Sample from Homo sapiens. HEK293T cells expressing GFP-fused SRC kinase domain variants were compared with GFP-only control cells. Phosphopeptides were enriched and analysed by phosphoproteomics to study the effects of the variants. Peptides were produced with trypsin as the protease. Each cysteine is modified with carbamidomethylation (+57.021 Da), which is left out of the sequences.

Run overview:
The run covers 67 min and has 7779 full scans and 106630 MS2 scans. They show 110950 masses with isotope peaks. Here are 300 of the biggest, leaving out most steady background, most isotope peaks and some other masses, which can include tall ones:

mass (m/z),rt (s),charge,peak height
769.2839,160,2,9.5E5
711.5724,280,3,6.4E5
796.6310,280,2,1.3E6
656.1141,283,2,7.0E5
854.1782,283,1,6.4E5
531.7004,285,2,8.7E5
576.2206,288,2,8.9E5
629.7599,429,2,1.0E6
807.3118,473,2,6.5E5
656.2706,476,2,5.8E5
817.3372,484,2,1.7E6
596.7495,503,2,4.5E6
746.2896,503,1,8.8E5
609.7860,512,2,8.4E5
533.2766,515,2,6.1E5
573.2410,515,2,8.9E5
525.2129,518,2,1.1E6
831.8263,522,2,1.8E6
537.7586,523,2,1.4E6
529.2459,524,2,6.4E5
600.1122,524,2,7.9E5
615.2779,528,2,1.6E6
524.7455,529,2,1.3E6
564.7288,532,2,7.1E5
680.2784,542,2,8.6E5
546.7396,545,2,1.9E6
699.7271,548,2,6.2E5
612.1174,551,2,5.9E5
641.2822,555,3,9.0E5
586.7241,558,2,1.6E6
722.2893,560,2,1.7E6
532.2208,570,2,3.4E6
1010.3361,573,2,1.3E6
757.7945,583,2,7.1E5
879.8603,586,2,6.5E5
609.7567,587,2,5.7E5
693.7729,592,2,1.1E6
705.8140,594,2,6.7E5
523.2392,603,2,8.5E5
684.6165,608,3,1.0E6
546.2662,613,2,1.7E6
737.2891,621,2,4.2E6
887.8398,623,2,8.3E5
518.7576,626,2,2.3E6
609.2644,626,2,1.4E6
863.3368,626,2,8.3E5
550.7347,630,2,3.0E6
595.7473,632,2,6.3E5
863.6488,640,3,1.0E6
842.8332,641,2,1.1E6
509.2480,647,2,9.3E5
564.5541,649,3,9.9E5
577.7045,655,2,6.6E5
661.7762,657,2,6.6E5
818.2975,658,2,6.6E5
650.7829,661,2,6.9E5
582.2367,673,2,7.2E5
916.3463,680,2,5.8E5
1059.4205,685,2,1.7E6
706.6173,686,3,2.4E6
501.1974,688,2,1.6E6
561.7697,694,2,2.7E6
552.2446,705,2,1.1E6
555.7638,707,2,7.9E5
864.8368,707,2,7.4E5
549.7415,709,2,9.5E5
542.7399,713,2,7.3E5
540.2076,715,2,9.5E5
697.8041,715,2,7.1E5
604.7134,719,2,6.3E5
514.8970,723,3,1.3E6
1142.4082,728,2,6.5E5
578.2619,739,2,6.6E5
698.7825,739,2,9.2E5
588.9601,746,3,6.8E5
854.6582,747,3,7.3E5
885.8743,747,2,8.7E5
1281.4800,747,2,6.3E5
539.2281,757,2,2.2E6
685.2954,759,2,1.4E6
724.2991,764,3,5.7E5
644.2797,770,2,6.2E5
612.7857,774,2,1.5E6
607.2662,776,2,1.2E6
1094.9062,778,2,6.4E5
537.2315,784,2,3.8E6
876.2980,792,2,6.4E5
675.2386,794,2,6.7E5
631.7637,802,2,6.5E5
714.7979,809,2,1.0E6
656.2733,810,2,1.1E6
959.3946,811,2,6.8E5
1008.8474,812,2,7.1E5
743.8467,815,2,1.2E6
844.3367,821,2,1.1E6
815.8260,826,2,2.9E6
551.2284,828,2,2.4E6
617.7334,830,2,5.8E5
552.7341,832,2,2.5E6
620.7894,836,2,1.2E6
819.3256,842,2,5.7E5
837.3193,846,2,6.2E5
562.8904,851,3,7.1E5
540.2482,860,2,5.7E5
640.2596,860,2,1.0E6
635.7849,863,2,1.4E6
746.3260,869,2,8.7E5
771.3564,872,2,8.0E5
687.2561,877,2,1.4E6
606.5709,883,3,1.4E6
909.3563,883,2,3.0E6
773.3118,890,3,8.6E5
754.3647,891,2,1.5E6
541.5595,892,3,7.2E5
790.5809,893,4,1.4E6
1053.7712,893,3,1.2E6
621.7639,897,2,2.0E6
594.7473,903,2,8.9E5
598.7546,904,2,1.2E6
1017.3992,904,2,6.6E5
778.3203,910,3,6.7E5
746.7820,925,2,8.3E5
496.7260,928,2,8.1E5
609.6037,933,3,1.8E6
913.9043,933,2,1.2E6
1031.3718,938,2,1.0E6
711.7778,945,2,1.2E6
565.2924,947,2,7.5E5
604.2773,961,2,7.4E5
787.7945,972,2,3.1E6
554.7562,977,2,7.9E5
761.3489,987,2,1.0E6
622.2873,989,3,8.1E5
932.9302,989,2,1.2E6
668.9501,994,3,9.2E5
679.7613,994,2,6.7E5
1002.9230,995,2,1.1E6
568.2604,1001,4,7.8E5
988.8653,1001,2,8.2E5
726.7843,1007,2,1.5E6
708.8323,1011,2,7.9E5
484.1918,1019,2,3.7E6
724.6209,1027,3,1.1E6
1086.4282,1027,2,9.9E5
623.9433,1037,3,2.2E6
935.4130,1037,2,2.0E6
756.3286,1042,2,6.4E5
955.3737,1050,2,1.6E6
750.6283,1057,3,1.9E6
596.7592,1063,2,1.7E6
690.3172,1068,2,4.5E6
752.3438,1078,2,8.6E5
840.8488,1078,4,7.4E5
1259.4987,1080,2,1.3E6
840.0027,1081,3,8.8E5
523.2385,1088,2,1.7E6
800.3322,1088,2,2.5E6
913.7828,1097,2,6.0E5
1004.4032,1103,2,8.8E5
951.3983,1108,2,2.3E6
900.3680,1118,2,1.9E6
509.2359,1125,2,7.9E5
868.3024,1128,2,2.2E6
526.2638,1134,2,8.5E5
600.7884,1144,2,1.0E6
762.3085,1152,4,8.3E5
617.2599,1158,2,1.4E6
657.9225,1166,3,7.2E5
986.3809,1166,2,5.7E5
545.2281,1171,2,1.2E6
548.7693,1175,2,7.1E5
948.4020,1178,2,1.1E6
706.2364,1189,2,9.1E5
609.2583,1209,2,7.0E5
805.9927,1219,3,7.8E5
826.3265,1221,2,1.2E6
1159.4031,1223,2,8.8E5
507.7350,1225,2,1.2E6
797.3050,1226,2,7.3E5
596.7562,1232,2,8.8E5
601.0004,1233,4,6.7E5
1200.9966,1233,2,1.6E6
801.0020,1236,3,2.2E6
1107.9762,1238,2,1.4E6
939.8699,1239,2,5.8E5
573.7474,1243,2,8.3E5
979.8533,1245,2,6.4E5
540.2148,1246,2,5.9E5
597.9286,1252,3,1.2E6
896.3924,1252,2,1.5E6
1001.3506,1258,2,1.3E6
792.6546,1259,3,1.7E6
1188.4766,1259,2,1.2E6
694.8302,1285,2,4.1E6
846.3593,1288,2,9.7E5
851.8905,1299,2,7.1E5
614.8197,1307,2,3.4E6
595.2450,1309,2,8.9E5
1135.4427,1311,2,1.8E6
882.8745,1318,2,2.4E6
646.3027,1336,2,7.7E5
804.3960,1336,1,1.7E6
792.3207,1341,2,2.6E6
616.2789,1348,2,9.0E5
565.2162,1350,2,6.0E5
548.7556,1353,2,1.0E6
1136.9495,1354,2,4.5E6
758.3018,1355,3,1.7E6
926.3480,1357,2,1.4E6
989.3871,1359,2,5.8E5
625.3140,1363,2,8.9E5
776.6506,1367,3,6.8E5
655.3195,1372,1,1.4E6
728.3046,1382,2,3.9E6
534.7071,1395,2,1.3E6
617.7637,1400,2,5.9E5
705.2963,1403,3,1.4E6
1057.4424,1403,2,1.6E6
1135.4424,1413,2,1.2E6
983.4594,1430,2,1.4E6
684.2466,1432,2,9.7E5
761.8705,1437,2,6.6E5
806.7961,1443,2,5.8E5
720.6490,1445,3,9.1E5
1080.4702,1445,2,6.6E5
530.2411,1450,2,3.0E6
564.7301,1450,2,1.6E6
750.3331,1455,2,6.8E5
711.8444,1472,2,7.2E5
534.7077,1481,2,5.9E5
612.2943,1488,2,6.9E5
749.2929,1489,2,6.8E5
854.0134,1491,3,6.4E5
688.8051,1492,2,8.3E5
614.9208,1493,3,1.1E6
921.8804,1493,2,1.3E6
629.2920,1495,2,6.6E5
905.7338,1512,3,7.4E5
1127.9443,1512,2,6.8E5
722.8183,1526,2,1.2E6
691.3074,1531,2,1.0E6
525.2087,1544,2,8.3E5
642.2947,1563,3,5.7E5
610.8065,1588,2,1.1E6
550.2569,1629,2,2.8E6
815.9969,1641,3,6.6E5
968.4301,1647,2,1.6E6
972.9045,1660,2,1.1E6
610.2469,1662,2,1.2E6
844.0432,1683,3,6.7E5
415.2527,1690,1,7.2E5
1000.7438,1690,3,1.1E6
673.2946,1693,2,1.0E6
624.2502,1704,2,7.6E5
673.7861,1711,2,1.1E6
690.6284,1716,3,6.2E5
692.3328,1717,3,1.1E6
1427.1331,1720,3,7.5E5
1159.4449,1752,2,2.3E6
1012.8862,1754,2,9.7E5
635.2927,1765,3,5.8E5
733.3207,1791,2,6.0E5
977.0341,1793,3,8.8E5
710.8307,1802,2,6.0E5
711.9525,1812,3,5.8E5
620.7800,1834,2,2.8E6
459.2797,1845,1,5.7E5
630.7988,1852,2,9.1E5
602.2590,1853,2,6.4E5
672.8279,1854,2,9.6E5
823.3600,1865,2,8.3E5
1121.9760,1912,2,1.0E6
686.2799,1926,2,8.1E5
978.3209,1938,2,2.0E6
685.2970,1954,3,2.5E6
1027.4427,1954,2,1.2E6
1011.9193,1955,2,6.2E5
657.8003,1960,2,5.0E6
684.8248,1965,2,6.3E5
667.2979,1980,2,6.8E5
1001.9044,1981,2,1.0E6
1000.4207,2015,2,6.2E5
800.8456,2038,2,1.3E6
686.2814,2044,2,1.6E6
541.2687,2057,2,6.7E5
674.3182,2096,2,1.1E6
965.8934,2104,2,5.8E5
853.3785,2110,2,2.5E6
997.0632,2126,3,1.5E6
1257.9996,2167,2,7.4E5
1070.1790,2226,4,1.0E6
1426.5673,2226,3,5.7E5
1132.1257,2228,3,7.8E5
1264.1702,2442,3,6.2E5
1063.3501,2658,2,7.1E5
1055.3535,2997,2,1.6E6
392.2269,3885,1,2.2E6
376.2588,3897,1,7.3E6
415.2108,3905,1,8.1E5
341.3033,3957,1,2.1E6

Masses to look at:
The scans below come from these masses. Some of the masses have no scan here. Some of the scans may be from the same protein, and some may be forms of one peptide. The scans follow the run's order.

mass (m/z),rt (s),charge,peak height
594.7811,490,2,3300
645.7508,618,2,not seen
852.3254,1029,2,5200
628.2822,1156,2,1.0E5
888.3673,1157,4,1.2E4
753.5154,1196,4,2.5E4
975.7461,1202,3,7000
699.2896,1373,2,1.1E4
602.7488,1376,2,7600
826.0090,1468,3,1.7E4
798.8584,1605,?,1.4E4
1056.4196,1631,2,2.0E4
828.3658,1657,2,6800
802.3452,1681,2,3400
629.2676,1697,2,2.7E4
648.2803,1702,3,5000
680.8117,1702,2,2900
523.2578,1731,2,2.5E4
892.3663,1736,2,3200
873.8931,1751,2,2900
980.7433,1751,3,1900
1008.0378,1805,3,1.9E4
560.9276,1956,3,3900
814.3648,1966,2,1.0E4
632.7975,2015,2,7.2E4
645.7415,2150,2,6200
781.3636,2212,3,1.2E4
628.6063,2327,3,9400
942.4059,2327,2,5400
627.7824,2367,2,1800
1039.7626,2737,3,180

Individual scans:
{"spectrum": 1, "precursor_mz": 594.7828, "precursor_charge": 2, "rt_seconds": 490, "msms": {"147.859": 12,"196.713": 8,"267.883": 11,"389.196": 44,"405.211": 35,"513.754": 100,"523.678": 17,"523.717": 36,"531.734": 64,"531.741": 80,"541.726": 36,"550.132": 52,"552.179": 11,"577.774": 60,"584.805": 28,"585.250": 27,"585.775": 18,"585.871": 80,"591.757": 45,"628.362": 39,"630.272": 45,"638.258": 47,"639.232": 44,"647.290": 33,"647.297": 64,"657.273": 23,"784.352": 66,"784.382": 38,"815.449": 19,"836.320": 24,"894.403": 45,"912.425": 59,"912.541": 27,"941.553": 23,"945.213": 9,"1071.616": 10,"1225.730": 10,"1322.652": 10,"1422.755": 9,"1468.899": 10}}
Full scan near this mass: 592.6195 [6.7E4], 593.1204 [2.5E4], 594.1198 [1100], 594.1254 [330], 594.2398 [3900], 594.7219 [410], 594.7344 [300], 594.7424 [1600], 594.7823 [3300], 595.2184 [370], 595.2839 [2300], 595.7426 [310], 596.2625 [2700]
Peptide call: YIQHTY(+79.97)RK - 0.90
Source protein: Rho GDP-dissociation inhibitor 1 (ARHGDIA, P52565)
Peak labels: {"405.211": "b3", "585.775": "precursor-H2O^2", "630.272": "y4-NH3", "647.290": "y4", "784.352": "y5", "894.403": "y6-H2O", "912.425": "y6"}

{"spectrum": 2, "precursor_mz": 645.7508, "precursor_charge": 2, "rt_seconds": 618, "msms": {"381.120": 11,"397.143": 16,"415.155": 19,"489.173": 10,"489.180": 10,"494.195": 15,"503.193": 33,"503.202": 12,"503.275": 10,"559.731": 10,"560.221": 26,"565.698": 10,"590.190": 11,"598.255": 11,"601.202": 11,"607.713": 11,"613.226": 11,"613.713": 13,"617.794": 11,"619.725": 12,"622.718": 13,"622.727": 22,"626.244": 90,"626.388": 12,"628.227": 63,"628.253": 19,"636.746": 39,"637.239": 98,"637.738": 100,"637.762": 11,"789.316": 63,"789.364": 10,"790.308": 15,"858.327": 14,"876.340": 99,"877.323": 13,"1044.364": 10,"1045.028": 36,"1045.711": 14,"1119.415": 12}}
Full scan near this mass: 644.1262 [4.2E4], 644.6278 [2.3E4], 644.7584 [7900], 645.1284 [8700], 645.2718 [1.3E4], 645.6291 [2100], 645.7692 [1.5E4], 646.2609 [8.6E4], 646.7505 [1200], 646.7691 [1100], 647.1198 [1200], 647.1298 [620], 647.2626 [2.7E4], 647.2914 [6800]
Peptide call: GNNESYHY(+79.97)AR - 0.99
Source protein: 1,4-alpha-glucan-branching enzyme (GBE1, Q04446)
Peak labels: {"397.143": "b4-H2O", "415.155": "b4", "489.180": "y3", "494.195": "y7-H2O^2", "503.193": "y7^2", "560.221": "y8^2", "626.244": "y4", "636.746": "precursor-H2O^2", "637.239": "precursor-NH3^2", "637.738": "precursor-NH3^2 M+1", "789.316": "y5", "858.327": "y6-H2O", "876.340": "y6", "1119.415": "y8"}

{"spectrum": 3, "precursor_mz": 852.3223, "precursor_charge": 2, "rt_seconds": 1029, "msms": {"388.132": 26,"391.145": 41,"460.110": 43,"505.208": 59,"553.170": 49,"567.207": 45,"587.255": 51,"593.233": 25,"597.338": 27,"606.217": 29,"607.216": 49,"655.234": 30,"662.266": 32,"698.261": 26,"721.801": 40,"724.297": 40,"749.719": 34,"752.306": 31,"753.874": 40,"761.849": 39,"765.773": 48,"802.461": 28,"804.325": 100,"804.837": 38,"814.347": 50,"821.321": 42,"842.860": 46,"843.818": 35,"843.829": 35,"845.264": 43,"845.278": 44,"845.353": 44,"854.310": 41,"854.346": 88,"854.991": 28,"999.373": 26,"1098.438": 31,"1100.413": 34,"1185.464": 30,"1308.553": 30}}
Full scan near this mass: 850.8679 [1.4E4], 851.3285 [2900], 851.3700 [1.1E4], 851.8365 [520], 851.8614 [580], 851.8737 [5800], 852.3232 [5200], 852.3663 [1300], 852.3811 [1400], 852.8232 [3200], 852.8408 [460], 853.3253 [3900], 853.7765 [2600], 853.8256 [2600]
Peptide call: RFCCQSCVSEY(+79.97)K - 0.90
Source protein: Zinc finger MYM-type protein 2 (ZMYM2, Q9UBW7)
Peak labels: {"593.233": "b9^2", "606.217": "y4", "607.216": "b4-NH3", "752.306": "b5", "765.773": "y11-NH3^2", "821.321": "b6-H2O", "843.818": "precursor-NH3^2", "999.373": "b7", "1098.438": "b8", "1185.464": "b9"}

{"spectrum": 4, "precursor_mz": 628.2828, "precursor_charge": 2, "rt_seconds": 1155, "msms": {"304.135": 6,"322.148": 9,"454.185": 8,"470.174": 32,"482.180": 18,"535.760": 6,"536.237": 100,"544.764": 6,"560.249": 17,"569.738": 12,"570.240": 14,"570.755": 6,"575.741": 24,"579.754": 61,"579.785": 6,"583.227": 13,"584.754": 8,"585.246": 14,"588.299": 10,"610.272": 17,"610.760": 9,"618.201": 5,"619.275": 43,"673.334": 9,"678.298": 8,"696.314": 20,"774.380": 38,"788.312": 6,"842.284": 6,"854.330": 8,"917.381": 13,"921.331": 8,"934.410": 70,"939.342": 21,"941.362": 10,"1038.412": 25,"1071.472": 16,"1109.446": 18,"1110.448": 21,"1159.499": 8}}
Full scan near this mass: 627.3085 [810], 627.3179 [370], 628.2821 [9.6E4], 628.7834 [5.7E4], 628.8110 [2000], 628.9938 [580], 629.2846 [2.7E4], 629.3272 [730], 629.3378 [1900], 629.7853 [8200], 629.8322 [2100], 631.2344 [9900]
Peptide call: PSHCTIY(+79.97)VAK - 0.99
Source protein: Leucine--tRNA ligase, cytoplasmic (LARS1, Q9P2J5)
Peak labels: {"322.148": "b3", "454.185": "a4", "470.174": "b7^2", "482.180": "b4", "536.237": "y8^2", "560.249": "y4", "570.755": "y9-H2O^2", "579.754": "y9^2", "583.227": "b5", "618.201": "int(CTIY(+79.97))", "619.275": "precursor-H2O^2", "673.334": "y5", "678.298": "b6-H2O", "696.314": "b6", "774.380": "y6", "917.381": "y7-NH3", "921.331": "b7-H2O", "934.410": "y7", "939.342": "b7", "1038.412": "b8", "1071.472": "y8", "1109.446": "b9", "1110.448": "b9 M+1"}

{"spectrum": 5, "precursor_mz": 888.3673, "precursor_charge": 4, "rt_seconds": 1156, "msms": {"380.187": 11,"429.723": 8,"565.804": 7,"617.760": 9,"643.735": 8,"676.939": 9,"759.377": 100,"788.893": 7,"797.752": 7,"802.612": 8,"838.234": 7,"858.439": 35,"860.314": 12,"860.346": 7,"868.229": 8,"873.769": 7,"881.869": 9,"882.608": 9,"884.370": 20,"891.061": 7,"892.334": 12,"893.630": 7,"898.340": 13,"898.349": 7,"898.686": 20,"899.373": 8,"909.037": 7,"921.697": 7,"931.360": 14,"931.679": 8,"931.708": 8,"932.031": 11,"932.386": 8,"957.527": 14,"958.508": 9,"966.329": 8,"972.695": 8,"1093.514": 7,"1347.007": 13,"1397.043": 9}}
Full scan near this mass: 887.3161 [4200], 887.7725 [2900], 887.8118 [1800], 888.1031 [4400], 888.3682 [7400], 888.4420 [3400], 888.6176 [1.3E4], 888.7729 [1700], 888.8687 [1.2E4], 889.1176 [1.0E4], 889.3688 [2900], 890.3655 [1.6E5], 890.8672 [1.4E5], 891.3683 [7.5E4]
Peptide call: unknown

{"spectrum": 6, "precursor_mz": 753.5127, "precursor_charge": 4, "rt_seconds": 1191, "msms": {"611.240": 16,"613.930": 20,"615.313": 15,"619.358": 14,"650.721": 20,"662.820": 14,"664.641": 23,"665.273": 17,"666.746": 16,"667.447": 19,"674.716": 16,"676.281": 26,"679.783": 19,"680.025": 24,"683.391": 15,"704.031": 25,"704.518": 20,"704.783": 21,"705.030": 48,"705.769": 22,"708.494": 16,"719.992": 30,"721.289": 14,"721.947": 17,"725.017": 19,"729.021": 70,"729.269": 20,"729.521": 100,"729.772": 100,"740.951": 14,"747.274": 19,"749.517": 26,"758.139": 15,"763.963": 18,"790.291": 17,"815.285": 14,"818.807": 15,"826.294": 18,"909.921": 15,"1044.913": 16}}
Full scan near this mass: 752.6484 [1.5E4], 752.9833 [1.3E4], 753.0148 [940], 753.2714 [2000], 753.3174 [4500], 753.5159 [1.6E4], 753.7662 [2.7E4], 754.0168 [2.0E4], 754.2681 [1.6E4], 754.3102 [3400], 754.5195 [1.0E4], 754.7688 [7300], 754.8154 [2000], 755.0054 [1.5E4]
Peptide call: unknown

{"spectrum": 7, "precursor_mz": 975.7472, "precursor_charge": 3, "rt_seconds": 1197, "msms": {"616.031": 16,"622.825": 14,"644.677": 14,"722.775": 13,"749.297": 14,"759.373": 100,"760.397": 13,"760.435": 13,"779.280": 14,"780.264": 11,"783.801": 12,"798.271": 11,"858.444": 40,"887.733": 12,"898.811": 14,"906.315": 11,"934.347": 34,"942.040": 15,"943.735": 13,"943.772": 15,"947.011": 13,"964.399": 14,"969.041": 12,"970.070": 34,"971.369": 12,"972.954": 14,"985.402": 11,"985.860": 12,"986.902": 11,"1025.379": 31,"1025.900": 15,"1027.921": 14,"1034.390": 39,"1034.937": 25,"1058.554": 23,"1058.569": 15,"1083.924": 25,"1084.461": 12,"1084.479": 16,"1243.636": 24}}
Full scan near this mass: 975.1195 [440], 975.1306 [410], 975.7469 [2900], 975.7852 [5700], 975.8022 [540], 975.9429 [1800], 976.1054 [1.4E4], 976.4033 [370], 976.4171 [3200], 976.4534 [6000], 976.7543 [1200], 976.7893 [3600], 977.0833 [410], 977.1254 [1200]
Peptide call: S(+79.97)PS(+79.97)PGPNHTSNSSNASNATVVPQNSSAR - 0.15; or S(+79.97)PSPGPNHTSNSS(+79.97)NASNATVVPQNSSAR - 0.05; or SPS(+79.97)PGPNHTSNSS(+79.97)NASNATVVPQNSSAR - 0.05; or S(+79.97)PSPGPNHTSNS(+79.97)SNASNATVVPQNSSAR - 0.05
Positional isomers that this scan does not fully resolve.
Source protein: WW domain-containing adapter protein with coiled-coil (WAC, Q9BTA9), if the peptide is right
Peak labels (best match): {"749.297": "b15-H3PO4^2", "759.373": "y7", "798.271": "b15^2", "858.444": "y8", "898.811": "b17^2", "970.070": "precursor-NH3^3", "985.402": "b20-H3PO4^2", "1025.379": "b20-H2O^2", "1034.390": "b20^2", "1034.937": "b21-H3PO4^2", "1058.554": "y10", "1083.924": "b21^2", "1243.636": "y12"}

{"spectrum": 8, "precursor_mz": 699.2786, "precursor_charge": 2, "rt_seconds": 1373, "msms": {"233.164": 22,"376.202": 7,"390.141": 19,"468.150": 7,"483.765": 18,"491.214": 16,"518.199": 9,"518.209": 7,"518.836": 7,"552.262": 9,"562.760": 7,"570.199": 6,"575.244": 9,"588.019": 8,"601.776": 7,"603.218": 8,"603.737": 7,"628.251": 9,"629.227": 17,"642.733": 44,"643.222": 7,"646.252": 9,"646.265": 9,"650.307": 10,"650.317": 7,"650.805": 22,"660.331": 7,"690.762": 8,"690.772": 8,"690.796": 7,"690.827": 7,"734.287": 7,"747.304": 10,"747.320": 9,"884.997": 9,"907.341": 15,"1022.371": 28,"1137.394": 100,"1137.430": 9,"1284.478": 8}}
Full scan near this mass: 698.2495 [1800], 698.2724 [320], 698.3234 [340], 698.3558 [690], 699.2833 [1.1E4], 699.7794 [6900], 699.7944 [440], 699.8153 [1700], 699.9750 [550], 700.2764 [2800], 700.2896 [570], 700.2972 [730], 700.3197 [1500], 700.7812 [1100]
Peptide call: LFDDCTQQY(+79.97)K - 0.99
Source protein: Serine/threonine-protein phosphatase 2A 56 kDa regulatory subunit delta isoform (PPP2R5D, Q14738)
Peak labels: {"233.164": "a2", "390.141": "y2", "491.214": "b4", "518.199": "y3", "628.251": "y4-H2O", "629.227": "y4-NH3", "642.733": "y9^2", "646.265": "y4", "690.762": "precursor-NH3^2", "734.287": "b6-H2O", "747.304": "y5", "907.341": "y6", "1022.371": "y7", "1137.394": "y8", "1284.478": "y9"}

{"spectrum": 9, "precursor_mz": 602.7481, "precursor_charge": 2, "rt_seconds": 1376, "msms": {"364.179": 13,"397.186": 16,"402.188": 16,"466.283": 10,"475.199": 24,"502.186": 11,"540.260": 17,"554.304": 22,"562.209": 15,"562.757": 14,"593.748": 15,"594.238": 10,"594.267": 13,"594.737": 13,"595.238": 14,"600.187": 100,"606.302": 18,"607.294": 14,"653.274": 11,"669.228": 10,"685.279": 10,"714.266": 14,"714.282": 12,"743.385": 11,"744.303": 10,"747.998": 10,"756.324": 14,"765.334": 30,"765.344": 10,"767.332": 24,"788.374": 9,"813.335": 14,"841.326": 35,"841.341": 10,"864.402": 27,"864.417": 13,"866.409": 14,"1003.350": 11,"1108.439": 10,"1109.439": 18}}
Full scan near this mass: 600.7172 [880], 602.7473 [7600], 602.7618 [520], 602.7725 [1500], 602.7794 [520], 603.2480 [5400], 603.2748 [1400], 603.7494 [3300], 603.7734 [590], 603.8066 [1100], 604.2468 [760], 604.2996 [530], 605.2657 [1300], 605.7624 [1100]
Peptide call: PY(+79.97)VCIQCGK - 0.95
Source protein: Zinc finger protein 460 (ZNF460, Q14592)
Peak labels: {"475.199": "y4-NH3", "562.209": "int(CIQC)", "593.748": "precursor-H2O^2", "594.238": "precursor-NH3^2", "594.737": "precursor-NH3^2 M+1", "595.238": "precursor-NH3^2 M+2", "600.187": "b4", "765.334": "y6", "813.335": "a6", "841.326": "b6", "864.402": "y7"}

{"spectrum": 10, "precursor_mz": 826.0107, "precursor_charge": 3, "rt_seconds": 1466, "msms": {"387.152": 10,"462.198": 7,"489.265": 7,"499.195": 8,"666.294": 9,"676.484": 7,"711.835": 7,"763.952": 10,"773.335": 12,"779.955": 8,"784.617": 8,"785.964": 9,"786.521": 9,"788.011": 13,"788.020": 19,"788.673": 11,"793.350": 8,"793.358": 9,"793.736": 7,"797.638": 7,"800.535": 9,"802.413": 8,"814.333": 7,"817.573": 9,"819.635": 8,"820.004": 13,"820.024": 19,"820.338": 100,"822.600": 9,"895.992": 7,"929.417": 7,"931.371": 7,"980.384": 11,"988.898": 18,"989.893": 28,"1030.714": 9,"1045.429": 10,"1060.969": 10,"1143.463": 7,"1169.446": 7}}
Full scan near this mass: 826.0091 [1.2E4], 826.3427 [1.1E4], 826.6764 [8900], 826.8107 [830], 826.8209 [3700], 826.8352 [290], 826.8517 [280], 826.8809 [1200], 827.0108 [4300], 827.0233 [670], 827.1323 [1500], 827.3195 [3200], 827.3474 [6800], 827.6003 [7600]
Peptide call: QEEIDES(+79.97)DDDLDDKPS(+79.97)PIKK - 0.60
Source protein: Arf-GAP with SH3 domain, ANK repeat and PH domain-containing protein 1 (ASAP1, Q9ULH1), if the peptide is right
Peak labels: {"387.152": "b3", "793.350": "precursor-H3PO4^3", "820.004": "precursor-H2O^3", "820.338": "precursor-NH3^3", "931.371": "y15^2", "980.384": "y16-NH3^2", "988.898": "y16^2", "1045.429": "y17^2", "1060.969": "y18-H3PO4^2"}

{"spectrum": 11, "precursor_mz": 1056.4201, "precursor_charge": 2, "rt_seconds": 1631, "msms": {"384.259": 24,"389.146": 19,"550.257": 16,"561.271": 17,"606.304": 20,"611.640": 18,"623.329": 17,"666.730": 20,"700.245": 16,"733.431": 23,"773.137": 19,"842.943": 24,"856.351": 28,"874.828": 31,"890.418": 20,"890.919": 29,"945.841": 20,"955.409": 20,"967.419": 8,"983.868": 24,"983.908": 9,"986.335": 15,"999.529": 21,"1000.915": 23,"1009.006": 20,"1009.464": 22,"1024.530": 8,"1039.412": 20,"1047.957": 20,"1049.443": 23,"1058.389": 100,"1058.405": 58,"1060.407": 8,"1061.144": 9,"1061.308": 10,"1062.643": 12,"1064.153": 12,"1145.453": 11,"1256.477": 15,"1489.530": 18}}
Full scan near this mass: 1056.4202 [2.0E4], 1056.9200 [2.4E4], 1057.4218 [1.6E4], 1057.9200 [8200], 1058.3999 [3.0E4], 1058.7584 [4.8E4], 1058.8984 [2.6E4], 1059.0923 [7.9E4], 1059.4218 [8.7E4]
Peptide call: LHCIVTY(+79.97)CEYCQEEK - 0.55; or LHCIVT(+79.97)YCEYCQEEK - 0.05
Positional isomers that this scan does not fully resolve.
Source protein: Zinc finger MYM-type protein 2 (ZMYM2, Q9UBW7), if the peptide is right
Peak labels (best match): {"623.329": "b5", "856.351": "y6", "967.419": "b7", "1256.477": "b9", "1489.530": "y10"}

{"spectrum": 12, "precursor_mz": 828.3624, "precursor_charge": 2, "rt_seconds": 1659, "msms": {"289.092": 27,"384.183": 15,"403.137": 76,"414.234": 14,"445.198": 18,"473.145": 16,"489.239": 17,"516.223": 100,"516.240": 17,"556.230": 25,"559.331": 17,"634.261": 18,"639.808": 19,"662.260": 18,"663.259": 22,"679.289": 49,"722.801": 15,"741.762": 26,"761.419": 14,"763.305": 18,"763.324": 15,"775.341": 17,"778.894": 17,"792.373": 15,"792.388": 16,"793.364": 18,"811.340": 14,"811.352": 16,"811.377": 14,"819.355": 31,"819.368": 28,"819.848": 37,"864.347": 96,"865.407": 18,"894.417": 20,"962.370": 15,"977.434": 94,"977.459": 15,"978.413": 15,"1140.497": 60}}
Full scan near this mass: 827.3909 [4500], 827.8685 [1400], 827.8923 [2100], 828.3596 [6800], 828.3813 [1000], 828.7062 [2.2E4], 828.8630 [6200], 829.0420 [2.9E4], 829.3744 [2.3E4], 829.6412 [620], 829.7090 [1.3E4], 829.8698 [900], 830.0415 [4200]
Peptide call: CQNIYLTTGY(+79.97)AGSK - 0.98
Source protein: NF-kappa-B-repressing factor (NKRF, O15226)
Peak labels: {"289.092": "b2", "403.137": "b3", "473.145": "int(TGY(+79.97)A)", "516.223": "b4", "662.260": "y6", "679.289": "b5", "763.305": "y7", "775.341": "b6-NH3", "792.373": "b6", "819.355": "precursor-H2O^2", "819.848": "precursor-NH3^2", "864.347": "y8", "977.434": "y9", "1140.497": "y10"}

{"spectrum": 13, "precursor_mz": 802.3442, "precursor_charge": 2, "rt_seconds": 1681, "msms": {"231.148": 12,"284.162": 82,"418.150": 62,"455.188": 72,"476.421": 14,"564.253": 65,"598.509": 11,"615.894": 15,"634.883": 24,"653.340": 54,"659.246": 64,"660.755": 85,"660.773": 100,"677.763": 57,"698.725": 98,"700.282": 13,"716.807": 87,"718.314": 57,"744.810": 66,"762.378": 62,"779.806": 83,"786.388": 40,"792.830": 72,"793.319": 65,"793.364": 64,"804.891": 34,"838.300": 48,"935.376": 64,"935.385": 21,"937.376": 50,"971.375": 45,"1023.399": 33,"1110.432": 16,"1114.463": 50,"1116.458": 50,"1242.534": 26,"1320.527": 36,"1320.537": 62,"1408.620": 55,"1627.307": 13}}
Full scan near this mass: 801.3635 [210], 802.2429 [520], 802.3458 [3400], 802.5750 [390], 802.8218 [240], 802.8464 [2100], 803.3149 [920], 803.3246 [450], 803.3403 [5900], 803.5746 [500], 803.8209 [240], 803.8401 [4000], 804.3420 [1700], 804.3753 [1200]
Peptide call: PVSPNSSPFGTDY(+79.97)R - 0.55
Source protein: CTTNBP2 N-terminal-like protein (CTTNBP2NL, Q9P2B4), if the peptide is right
Peak labels: {"284.162": "b3", "418.150": "y2", "660.773": "y11^2", "744.810": "y13-H2O^2", "838.300": "y6", "935.376": "y7", "1320.527": "y11"}

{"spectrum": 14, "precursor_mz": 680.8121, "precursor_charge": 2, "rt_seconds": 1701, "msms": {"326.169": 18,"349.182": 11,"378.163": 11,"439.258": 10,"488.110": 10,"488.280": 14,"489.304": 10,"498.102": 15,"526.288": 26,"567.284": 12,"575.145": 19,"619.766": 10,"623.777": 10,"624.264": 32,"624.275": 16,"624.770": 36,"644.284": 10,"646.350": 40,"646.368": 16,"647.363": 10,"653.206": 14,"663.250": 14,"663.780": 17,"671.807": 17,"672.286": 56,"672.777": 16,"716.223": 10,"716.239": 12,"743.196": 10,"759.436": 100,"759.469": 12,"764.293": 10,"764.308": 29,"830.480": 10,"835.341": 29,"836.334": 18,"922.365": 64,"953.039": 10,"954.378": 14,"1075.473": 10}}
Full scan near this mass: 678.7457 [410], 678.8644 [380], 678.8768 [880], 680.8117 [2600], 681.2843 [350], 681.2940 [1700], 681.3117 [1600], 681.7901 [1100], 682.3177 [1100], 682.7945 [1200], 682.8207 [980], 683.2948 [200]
Peptide call: LPDISATY(+79.97)ASSR - 0.98
Source protein: Protein FAM135A (FAM135A, Q9P2D6)
Peak labels: {"326.169": "b3", "349.182": "y3", "439.258": "b4", "526.288": "b5", "624.264": "y11^2", "624.770": "y11^2 M+1", "663.250": "y5", "671.807": "precursor-H2O^2", "672.286": "precursor-NH3^2", "764.293": "y6", "835.341": "y7", "922.365": "y8"}

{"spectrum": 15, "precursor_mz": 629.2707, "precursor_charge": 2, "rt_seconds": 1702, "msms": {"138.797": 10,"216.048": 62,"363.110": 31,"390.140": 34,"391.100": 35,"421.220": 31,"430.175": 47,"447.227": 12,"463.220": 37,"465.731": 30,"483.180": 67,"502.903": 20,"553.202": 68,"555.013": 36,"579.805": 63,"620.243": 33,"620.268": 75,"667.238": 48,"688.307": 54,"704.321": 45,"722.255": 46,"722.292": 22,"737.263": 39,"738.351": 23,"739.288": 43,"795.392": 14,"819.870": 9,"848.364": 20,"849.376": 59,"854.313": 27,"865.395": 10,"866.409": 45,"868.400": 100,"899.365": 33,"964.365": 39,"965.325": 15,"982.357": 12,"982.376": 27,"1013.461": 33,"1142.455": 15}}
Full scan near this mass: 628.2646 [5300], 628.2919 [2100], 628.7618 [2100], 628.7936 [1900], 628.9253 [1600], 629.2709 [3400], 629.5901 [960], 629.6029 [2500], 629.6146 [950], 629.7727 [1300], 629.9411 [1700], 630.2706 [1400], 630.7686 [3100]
Peptide call: KFQDWYY(+79.97)K - 0.99
Source protein: Zinc finger MYM-type protein 2 (ZMYM2, Q9UBW7)
Peak labels: {"390.140": "y2", "430.175": "int(QDW)", "483.180": "y6-NH3^2", "553.202": "y3", "620.268": "precursor-H2O^2", "688.307": "b5-NH3", "722.255": "y4-NH3", "739.288": "y4", "854.313": "y5", "868.400": "b6", "964.365": "y6-H2O", "965.325": "y6-NH3", "982.376": "y6"}

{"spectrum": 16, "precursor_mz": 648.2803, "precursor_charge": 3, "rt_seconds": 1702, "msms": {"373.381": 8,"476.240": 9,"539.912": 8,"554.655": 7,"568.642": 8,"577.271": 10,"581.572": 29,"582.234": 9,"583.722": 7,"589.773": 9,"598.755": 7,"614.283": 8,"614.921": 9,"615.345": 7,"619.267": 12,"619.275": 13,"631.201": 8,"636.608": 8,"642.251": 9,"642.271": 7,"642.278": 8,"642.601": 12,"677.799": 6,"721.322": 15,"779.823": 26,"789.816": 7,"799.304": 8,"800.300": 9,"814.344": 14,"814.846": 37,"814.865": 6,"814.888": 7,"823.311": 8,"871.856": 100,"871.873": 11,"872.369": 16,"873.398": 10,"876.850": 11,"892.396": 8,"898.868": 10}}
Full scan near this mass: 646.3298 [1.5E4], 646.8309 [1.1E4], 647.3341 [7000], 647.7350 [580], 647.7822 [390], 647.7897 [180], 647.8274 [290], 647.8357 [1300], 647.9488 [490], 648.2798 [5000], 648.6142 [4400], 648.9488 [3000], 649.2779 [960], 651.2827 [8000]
Peptide call: SLDADSFHY(+79.97)HTLEEAK - 0.90
Source protein: Uncharacterized protein C19orf44 (C19orf44, Q9H6X5)
Peak labels: {"476.240": "y4", "619.275": "y15^3", "642.278": "precursor-H2O^3", "642.601": "precursor-NH3^3", "677.799": "y10^2", "721.322": "y11^2", "789.816": "b13-H2O^2", "814.344": "y13^2", "871.856": "y14^2", "898.868": "b15^2"}

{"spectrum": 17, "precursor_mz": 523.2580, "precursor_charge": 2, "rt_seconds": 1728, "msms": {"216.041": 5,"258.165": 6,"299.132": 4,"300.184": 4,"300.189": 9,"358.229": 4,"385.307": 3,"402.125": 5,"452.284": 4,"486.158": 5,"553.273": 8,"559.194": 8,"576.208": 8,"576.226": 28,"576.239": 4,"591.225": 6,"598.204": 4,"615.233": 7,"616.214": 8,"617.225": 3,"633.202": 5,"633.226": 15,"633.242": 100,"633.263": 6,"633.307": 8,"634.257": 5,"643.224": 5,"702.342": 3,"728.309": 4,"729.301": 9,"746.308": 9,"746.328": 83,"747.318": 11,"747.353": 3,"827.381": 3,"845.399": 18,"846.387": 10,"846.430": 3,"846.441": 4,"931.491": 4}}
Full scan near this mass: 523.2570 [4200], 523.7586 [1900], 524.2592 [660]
Peptide call: SLVLGGTY(+79.97)R - 0.99
Source protein: F-box/LRR-repeat protein 12 (FBXL12, Q9NXK8)
Peak labels: {"300.189": "b3", "452.284": "b5-H2O", "559.194": "y4-NH3", "576.226": "y4", "615.233": "y5-H2O", "616.214": "y5-NH3", "633.242": "y5", "728.309": "y6-H2O", "729.301": "y6-NH3", "746.328": "y6", "827.381": "y7-H2O", "845.399": "y7"}

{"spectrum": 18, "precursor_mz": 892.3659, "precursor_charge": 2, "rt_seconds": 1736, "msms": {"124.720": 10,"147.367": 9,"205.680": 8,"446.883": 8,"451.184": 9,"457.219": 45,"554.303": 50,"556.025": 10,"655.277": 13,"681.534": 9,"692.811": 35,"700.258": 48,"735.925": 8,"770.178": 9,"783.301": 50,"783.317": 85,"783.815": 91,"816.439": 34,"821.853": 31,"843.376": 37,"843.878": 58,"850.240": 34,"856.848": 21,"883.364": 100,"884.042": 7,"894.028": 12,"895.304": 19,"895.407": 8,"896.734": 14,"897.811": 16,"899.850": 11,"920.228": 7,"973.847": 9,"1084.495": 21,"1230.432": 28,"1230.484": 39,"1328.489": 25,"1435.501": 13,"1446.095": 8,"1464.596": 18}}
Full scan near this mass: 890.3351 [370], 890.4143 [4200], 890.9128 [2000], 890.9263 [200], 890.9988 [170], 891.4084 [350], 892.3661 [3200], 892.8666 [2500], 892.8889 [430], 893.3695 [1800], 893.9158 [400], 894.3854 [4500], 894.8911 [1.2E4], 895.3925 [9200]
Peptide call: AFTHY(+79.97)STY(+79.97)VLHER - 0.65; or AFTHY(+79.97)S(+79.97)TYVLHER - 0.25; or AFTHY(+79.97)ST(+79.97)YVLHER - 0.10
Positional isomers that this scan does not fully resolve.
Source protein: Zinc finger protein 460 (ZNF460, Q14592)
Peak labels (best match): {"457.219": "b4", "554.303": "y4", "700.258": "b5", "783.317": "y11^2", "783.815": "y11^2 M+1", "843.376": "precursor-H3PO4^2", "843.878": "precursor-H3PO4^2 M+1", "856.848": "y12^2", "883.364": "precursor-H2O^2", "1084.495": "y8", "1230.432": "b9", "1464.596": "y10"}

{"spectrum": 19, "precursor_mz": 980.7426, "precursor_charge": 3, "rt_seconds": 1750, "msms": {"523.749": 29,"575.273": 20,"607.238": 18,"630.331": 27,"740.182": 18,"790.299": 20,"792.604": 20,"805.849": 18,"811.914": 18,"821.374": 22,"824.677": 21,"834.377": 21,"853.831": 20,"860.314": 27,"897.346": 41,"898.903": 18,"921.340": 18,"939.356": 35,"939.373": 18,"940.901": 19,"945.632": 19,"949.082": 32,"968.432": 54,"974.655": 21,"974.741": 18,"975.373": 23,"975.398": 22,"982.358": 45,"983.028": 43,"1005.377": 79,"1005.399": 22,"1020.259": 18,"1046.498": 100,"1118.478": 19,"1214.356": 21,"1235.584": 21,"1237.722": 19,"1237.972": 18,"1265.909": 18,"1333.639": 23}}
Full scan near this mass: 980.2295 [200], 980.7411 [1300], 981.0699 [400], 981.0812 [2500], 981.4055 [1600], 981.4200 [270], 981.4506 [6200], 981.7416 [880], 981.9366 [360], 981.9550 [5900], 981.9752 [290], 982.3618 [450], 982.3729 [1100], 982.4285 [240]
Peptide call: RISSS(+79.97)S(+79.97)VQPCSEEVSTPQDSLAQCK - 0.15; or RISS(+79.97)SS(+79.97)VQPCSEEVSTPQDSLAQCK - 0.15; or RIS(+79.97)SSS(+79.97)VQPCSEEVSTPQDSLAQCK - 0.15; or RISS(+79.97)S(+79.97)SVQPCSEEVSTPQDSLAQCK - 0.15
Positional isomers that this scan does not fully resolve.
Source protein: Probable helicase with zinc finger domain (HELZ, P42694), if the peptide is right
Peak labels (best match): {"523.749": "y9^2", "821.374": "y7", "853.831": "b14^2", "897.346": "b15^2", "939.356": "b16-NH3^2", "968.432": "y17^2", "974.741": "precursor-H2O^3", "1005.377": "b8", "1046.498": "y9", "1333.639": "y12"}

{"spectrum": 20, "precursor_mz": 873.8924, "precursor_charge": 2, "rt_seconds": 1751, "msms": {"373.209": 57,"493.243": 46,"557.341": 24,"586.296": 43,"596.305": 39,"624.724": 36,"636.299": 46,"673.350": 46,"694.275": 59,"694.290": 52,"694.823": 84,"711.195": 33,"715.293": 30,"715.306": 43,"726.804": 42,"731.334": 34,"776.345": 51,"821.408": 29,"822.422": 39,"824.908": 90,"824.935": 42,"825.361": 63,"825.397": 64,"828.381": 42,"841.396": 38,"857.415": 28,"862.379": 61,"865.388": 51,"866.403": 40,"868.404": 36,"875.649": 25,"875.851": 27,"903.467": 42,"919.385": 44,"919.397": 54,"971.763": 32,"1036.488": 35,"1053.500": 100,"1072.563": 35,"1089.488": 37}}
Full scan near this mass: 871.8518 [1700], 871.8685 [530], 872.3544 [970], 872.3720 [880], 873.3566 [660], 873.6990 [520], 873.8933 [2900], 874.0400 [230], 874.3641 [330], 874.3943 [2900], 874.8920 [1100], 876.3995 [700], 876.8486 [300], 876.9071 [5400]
Peptide call: PVSMENGLGPAPGS(+79.97)PEK - 0.85
Source protein: Zinc finger protein 385A (ZNF385A, Q96PM9)
Peak labels: {"373.209": "y3", "596.305": "y6-H3PO4", "694.275": "y6", "715.306": "b7", "821.408": "y9-H3PO4", "824.908": "precursor-H3PO4^2", "825.361": "y16^2", "828.381": "b8", "862.379": "y8", "865.388": "precursor-NH3^2", "868.404": "b9-NH3", "919.397": "y9", "1036.488": "b11-NH3", "1053.500": "b11", "1089.488": "y11"}

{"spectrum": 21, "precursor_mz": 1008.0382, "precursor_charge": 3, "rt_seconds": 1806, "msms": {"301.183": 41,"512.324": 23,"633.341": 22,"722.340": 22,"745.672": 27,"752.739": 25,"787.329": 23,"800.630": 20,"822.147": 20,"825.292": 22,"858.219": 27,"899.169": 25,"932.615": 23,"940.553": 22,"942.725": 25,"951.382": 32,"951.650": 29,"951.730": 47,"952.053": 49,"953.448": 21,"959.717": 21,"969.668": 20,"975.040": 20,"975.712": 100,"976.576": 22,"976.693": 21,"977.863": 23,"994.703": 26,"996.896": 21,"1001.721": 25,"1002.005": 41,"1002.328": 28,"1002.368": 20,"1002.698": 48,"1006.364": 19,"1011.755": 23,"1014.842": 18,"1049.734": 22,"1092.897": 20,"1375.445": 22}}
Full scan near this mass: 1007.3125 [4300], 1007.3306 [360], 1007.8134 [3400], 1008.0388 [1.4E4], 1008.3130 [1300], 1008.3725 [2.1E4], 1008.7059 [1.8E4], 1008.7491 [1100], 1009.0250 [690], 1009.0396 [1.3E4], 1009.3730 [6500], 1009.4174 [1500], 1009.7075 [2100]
Peptide call: no peptide assigned

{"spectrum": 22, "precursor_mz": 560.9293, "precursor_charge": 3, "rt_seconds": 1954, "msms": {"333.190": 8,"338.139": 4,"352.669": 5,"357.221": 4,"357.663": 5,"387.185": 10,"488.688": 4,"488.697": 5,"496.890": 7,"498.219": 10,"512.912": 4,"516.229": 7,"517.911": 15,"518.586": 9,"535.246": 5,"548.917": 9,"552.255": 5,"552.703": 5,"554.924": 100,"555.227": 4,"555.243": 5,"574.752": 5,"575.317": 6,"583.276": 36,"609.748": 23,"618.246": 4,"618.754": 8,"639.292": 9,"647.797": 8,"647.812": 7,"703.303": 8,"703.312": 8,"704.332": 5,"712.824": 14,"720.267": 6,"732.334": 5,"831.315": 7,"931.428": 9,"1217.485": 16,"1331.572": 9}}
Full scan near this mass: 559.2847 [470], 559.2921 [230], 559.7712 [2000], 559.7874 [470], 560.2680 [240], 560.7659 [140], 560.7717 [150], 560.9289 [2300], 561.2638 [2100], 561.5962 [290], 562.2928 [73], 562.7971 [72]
Peptide call: EKEEPHY(+79.97)IEIWK - 0.99
Source protein: Selenocysteine insertion sequence-binding protein 2 (SECISBP2, Q96T21)
Peak labels: {"333.190": "y2", "387.185": "b3", "498.219": "b4-H2O", "516.229": "b4", "517.911": "y11^3", "554.924": "precursor-H2O^3", "555.243": "precursor-NH3^3", "574.752": "y8-NH3^2", "575.317": "y4", "583.276": "y8^2", "618.246": "b9^2", "639.292": "y9-NH3^2", "647.797": "y9^2", "703.312": "y10-H2O^2", "732.334": "b6-H2O", "931.428": "y6", "1217.485": "b9-H2O", "1331.572": "b10-NH3"}

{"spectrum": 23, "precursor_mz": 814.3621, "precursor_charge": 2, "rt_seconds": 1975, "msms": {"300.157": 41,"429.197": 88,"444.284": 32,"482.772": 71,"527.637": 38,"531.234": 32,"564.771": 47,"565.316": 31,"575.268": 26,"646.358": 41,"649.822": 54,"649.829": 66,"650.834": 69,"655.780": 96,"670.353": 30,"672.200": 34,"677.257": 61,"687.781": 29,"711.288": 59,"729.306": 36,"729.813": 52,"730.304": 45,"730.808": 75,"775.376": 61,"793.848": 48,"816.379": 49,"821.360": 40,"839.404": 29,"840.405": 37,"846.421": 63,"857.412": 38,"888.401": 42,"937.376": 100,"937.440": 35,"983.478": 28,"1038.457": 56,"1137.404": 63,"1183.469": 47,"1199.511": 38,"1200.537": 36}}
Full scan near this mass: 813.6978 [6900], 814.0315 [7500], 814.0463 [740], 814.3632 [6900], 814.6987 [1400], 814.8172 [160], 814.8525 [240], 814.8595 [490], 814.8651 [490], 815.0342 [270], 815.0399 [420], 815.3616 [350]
Peptide call: AVEEY(+79.97)VYEFRDK - 0.30; or AVEEYVY(+79.97)EFRDK - 0.25
Positional isomers that this scan does not fully resolve.
Source protein: Heat shock protein 105 kDa (HSPH1, Q92598), if the peptide is right
Peak labels (best match): {"300.157": "b3", "429.197": "b4", "565.316": "y4", "655.780": "y9-H2O^2", "729.306": "y10^2", "729.813": "y10^2 M+1", "839.404": "y6-H2O", "840.405": "y6-NH3", "857.412": "y6", "1199.511": "y8"}

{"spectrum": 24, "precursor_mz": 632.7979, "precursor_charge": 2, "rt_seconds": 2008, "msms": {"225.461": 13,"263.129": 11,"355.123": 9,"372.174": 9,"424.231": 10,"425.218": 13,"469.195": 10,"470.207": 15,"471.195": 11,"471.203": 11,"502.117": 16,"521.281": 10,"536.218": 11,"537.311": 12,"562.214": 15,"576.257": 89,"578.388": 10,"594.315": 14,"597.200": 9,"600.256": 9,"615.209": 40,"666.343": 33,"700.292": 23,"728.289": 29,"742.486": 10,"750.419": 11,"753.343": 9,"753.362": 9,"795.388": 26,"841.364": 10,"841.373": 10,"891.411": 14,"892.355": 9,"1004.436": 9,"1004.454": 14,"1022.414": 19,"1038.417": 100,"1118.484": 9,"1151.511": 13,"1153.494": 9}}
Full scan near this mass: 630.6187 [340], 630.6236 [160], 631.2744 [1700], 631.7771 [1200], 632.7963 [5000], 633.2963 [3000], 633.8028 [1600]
Peptide call: LLY(+79.97)EELYNK - 0.99
Source protein: Hyaluronan mediated motility receptor (HMMR, O75330)
Peak labels: {"372.174": "int(EEL)", "470.207": "b3", "537.311": "y4", "576.257": "y8^2", "615.209": "int(LY(+79.97)EE)", "666.343": "y5", "700.292": "a5", "728.289": "b5", "795.388": "y6", "841.373": "b6", "1004.436": "b7", "1038.417": "y7", "1118.484": "b8", "1151.511": "y8"}

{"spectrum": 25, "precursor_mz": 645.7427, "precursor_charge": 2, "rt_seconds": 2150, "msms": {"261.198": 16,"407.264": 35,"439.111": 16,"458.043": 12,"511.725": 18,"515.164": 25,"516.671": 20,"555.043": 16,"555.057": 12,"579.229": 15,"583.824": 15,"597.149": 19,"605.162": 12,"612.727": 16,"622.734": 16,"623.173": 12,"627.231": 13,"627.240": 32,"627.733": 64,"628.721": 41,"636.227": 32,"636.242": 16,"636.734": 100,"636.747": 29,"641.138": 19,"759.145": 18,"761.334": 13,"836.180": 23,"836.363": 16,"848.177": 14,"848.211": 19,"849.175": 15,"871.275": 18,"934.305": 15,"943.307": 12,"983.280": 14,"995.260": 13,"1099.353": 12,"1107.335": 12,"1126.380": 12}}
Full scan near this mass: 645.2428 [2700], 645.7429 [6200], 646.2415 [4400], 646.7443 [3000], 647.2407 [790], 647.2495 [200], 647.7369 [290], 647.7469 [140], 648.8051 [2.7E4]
Peptide call: unassigned

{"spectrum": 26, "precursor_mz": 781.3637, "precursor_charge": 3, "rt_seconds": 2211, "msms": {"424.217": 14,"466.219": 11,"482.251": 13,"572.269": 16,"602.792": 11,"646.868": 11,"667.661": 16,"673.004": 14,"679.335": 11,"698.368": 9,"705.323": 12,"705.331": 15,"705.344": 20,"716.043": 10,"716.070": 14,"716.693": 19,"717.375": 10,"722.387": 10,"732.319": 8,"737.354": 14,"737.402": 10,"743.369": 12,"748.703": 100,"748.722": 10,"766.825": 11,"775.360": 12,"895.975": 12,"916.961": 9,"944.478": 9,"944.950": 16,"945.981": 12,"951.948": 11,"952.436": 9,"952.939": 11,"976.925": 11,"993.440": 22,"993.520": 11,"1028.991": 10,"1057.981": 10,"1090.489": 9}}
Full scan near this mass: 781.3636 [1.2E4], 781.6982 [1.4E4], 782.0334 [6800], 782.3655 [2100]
Peptide call: DLKPENILCES(+79.97)PEKVS(+79.97)PVK - 0.60
Source protein: MAP kinase-interacting serine/threonine-protein kinase 1 (MKNK1, Q9BUB5), if the peptide is right
Peak labels: {"482.251": "y8^2", "679.335": "b6-H2O", "705.323": "y17^3", "737.402": "y6", "748.703": "precursor-H3PO4^3", "766.825": "y12^2", "775.360": "precursor-H2O^3", "993.440": "y16^2"}

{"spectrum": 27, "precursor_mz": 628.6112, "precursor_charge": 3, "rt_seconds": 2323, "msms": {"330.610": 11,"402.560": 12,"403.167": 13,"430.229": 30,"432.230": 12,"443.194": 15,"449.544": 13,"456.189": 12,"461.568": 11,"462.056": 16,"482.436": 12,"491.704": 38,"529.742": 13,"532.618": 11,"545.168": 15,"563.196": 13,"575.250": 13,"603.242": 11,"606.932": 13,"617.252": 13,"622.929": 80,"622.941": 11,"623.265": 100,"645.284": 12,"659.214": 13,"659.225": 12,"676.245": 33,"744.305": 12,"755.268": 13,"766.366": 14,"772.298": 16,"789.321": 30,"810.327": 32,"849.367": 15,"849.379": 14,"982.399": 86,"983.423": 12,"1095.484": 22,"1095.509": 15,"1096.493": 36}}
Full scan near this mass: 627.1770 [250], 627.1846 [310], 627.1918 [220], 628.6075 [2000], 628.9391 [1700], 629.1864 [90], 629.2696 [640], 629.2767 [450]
Peptide call: WDEMNILATY(+79.97)HPADK - 0.90
Source protein: Protein phosphatase inhibitor 2 (PPP1R2, P41236)
Peak labels: {"403.167": "a3", "430.229": "y4", "456.189": "y7^2", "491.704": "y8^2", "622.929": "precursor-NH3^3", "623.265": "precursor-NH3^3 M+1", "659.214": "b5-NH3", "676.245": "b5", "772.298": "b6-NH3", "789.321": "b6", "810.327": "y6", "849.367": "y14^2", "982.399": "y8", "1095.484": "y9"}

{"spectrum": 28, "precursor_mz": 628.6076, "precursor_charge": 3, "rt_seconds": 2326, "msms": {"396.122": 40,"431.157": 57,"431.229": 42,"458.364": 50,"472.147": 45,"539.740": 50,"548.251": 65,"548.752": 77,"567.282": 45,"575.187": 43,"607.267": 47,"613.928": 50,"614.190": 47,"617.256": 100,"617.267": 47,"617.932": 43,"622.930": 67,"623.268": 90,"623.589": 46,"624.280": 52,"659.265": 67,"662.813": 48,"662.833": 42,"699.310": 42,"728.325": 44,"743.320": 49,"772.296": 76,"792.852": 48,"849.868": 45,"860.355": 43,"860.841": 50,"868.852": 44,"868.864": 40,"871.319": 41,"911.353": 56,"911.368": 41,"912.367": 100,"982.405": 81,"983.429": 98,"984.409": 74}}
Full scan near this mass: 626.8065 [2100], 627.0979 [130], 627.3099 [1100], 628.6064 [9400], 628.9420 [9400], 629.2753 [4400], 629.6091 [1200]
Peptide call: WDEMNILATY(+79.97)HPADK - 0.90
Source protein: Protein phosphatase inhibitor 2 (PPP1R2, P41236)
Peak labels: {"431.157": "b3", "539.740": "y9-NH3^2", "548.251": "y9^2", "548.752": "y9^2 M+1", "622.930": "precursor-NH3^3", "623.268": "precursor-NH3^3 M+1", "772.296": "b6-NH3", "860.355": "b14-H2O^2", "860.841": "b14-NH3^2", "911.368": "y7", "982.405": "y8"}

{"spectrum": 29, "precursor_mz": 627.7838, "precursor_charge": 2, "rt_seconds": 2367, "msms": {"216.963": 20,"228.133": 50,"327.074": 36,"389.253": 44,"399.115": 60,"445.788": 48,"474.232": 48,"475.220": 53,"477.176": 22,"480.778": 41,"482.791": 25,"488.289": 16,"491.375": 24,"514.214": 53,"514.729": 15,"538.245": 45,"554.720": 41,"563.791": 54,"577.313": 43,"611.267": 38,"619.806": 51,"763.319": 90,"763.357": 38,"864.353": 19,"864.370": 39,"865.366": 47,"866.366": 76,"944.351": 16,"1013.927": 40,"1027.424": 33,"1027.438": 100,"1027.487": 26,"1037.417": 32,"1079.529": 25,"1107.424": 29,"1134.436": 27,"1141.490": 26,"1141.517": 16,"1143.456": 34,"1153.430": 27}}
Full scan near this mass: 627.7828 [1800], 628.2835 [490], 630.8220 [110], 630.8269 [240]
Peptide call: INYTY(+79.97)MLTR - 0.99
Source protein: NF-kappa-B-repressing factor (NKRF, O15226)
Peak labels: {"228.133": "b2", "389.253": "y3", "474.232": "b4-H2O", "475.220": "b4-NH3", "514.214": "y7^2", "763.319": "y5", "864.370": "y6", "1027.438": "y7", "1141.490": "y8"}

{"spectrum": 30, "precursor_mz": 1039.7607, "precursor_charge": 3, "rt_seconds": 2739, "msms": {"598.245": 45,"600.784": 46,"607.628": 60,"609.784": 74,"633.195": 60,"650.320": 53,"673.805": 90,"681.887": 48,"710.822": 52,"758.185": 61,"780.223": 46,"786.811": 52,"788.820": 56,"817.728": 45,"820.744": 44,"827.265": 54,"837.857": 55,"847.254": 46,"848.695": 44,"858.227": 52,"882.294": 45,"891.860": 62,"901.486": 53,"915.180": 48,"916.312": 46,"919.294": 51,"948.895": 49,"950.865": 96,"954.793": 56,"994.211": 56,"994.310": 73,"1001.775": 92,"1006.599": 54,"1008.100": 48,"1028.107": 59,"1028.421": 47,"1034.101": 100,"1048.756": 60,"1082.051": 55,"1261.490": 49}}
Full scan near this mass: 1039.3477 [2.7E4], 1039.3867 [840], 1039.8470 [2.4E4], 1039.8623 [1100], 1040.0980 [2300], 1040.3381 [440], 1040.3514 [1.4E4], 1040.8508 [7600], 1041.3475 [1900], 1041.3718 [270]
Peptide call: unknown

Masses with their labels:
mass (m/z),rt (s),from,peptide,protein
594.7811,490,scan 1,YIQHTY(+79.97)RK,ARHGDIA
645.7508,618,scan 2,GNNESYHY(+79.97)AR,GBE1
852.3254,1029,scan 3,RFCCQSCVSEY(+79.97)K,ZMYM2
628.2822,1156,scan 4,PSHCTIY(+79.97)VAK,LARS1
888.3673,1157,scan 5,not assigned,-
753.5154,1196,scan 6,not assigned,-
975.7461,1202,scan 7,S(+79.97)PS(+79.97)PGPNHTSNSSNASNATVVPQNSSAR (only a guess),"WAC, if the peptide is right"
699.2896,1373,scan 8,LFDDCTQQY(+79.97)K,PPP2R5D
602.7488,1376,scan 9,PY(+79.97)VCIQCGK,ZNF460
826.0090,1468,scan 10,QEEIDES(+79.97)DDDLDDKPS(+79.97)PIKK (uncertain),"ASAP1, if the peptide is right"
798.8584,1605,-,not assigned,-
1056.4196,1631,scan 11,LHCIVTY(+79.97)CEYCQEEK (uncertain),"ZMYM2, if the peptide is right"
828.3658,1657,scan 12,CQNIYLTTGY(+79.97)AGSK,NKRF
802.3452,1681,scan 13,PVSPNSSPFGTDY(+79.97)R (uncertain),"CTTNBP2NL, if the peptide is right"
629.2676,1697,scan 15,KFQDWYY(+79.97)K,ZMYM2
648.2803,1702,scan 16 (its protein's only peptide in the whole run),SLDADSFHY(+79.97)HTLEEAK,C19orf44 (rests on one peptide)
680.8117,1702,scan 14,LPDISATY(+79.97)ASSR,FAM135A
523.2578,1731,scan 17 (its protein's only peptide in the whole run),SLVLGGTY(+79.97)R,FBXL12 (rests on one peptide)
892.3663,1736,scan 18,AFTHY(+79.97)STY(+79.97)VLHER (site uncertain),ZNF460
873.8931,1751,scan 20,PVSMENGLGPAPGS(+79.97)PEK,ZNF385A
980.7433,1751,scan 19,RISSS(+79.97)S(+79.97)VQPCSEEVSTPQDSLAQCK (only a guess),"HELZ, if the peptide is right"
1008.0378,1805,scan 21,not assigned,-
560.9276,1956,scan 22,EKEEPHY(+79.97)IEIWK,SECISBP2
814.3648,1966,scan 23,AVEEY(+79.97)VYEFRDK (only a guess),"HSPH1, if the peptide is right"
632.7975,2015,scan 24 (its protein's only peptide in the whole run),LLY(+79.97)EELYNK,HMMR (rests on one peptide)
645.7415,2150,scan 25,not assigned,-
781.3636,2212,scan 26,DLKPENILCES(+79.97)PEKVS(+79.97)PVK (uncertain),"MKNK1, if the peptide is right"
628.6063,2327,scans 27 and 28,WDEMNILATY(+79.97)HPADK,PPP1R2
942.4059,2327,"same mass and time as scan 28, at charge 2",WDEMNILATY(+79.97)HPADK,PPP1R2
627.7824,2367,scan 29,INYTY(+79.97)MLTR,NKRF
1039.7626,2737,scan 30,not assigned,-

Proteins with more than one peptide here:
- Scans 3 and 15: 2 peptides of Zinc finger MYM-type protein 2 (ZMYM2, Q9UBW7). These scans cover residues 492-503 and 757-764 of its 1377 residues. Scan 11 may belong here too.
- Scans 9 and 18: 2 peptides of Zinc finger protein 460 (ZNF460, Q14592). These scans cover residues 372-384 and 447-455 of its 562 residues.
- Scans 12 and 29: 2 peptides of NF-kappa-B-repressing factor (NKRF, O15226). These scans cover residues 197-205 and 246-259 of its 690 residues.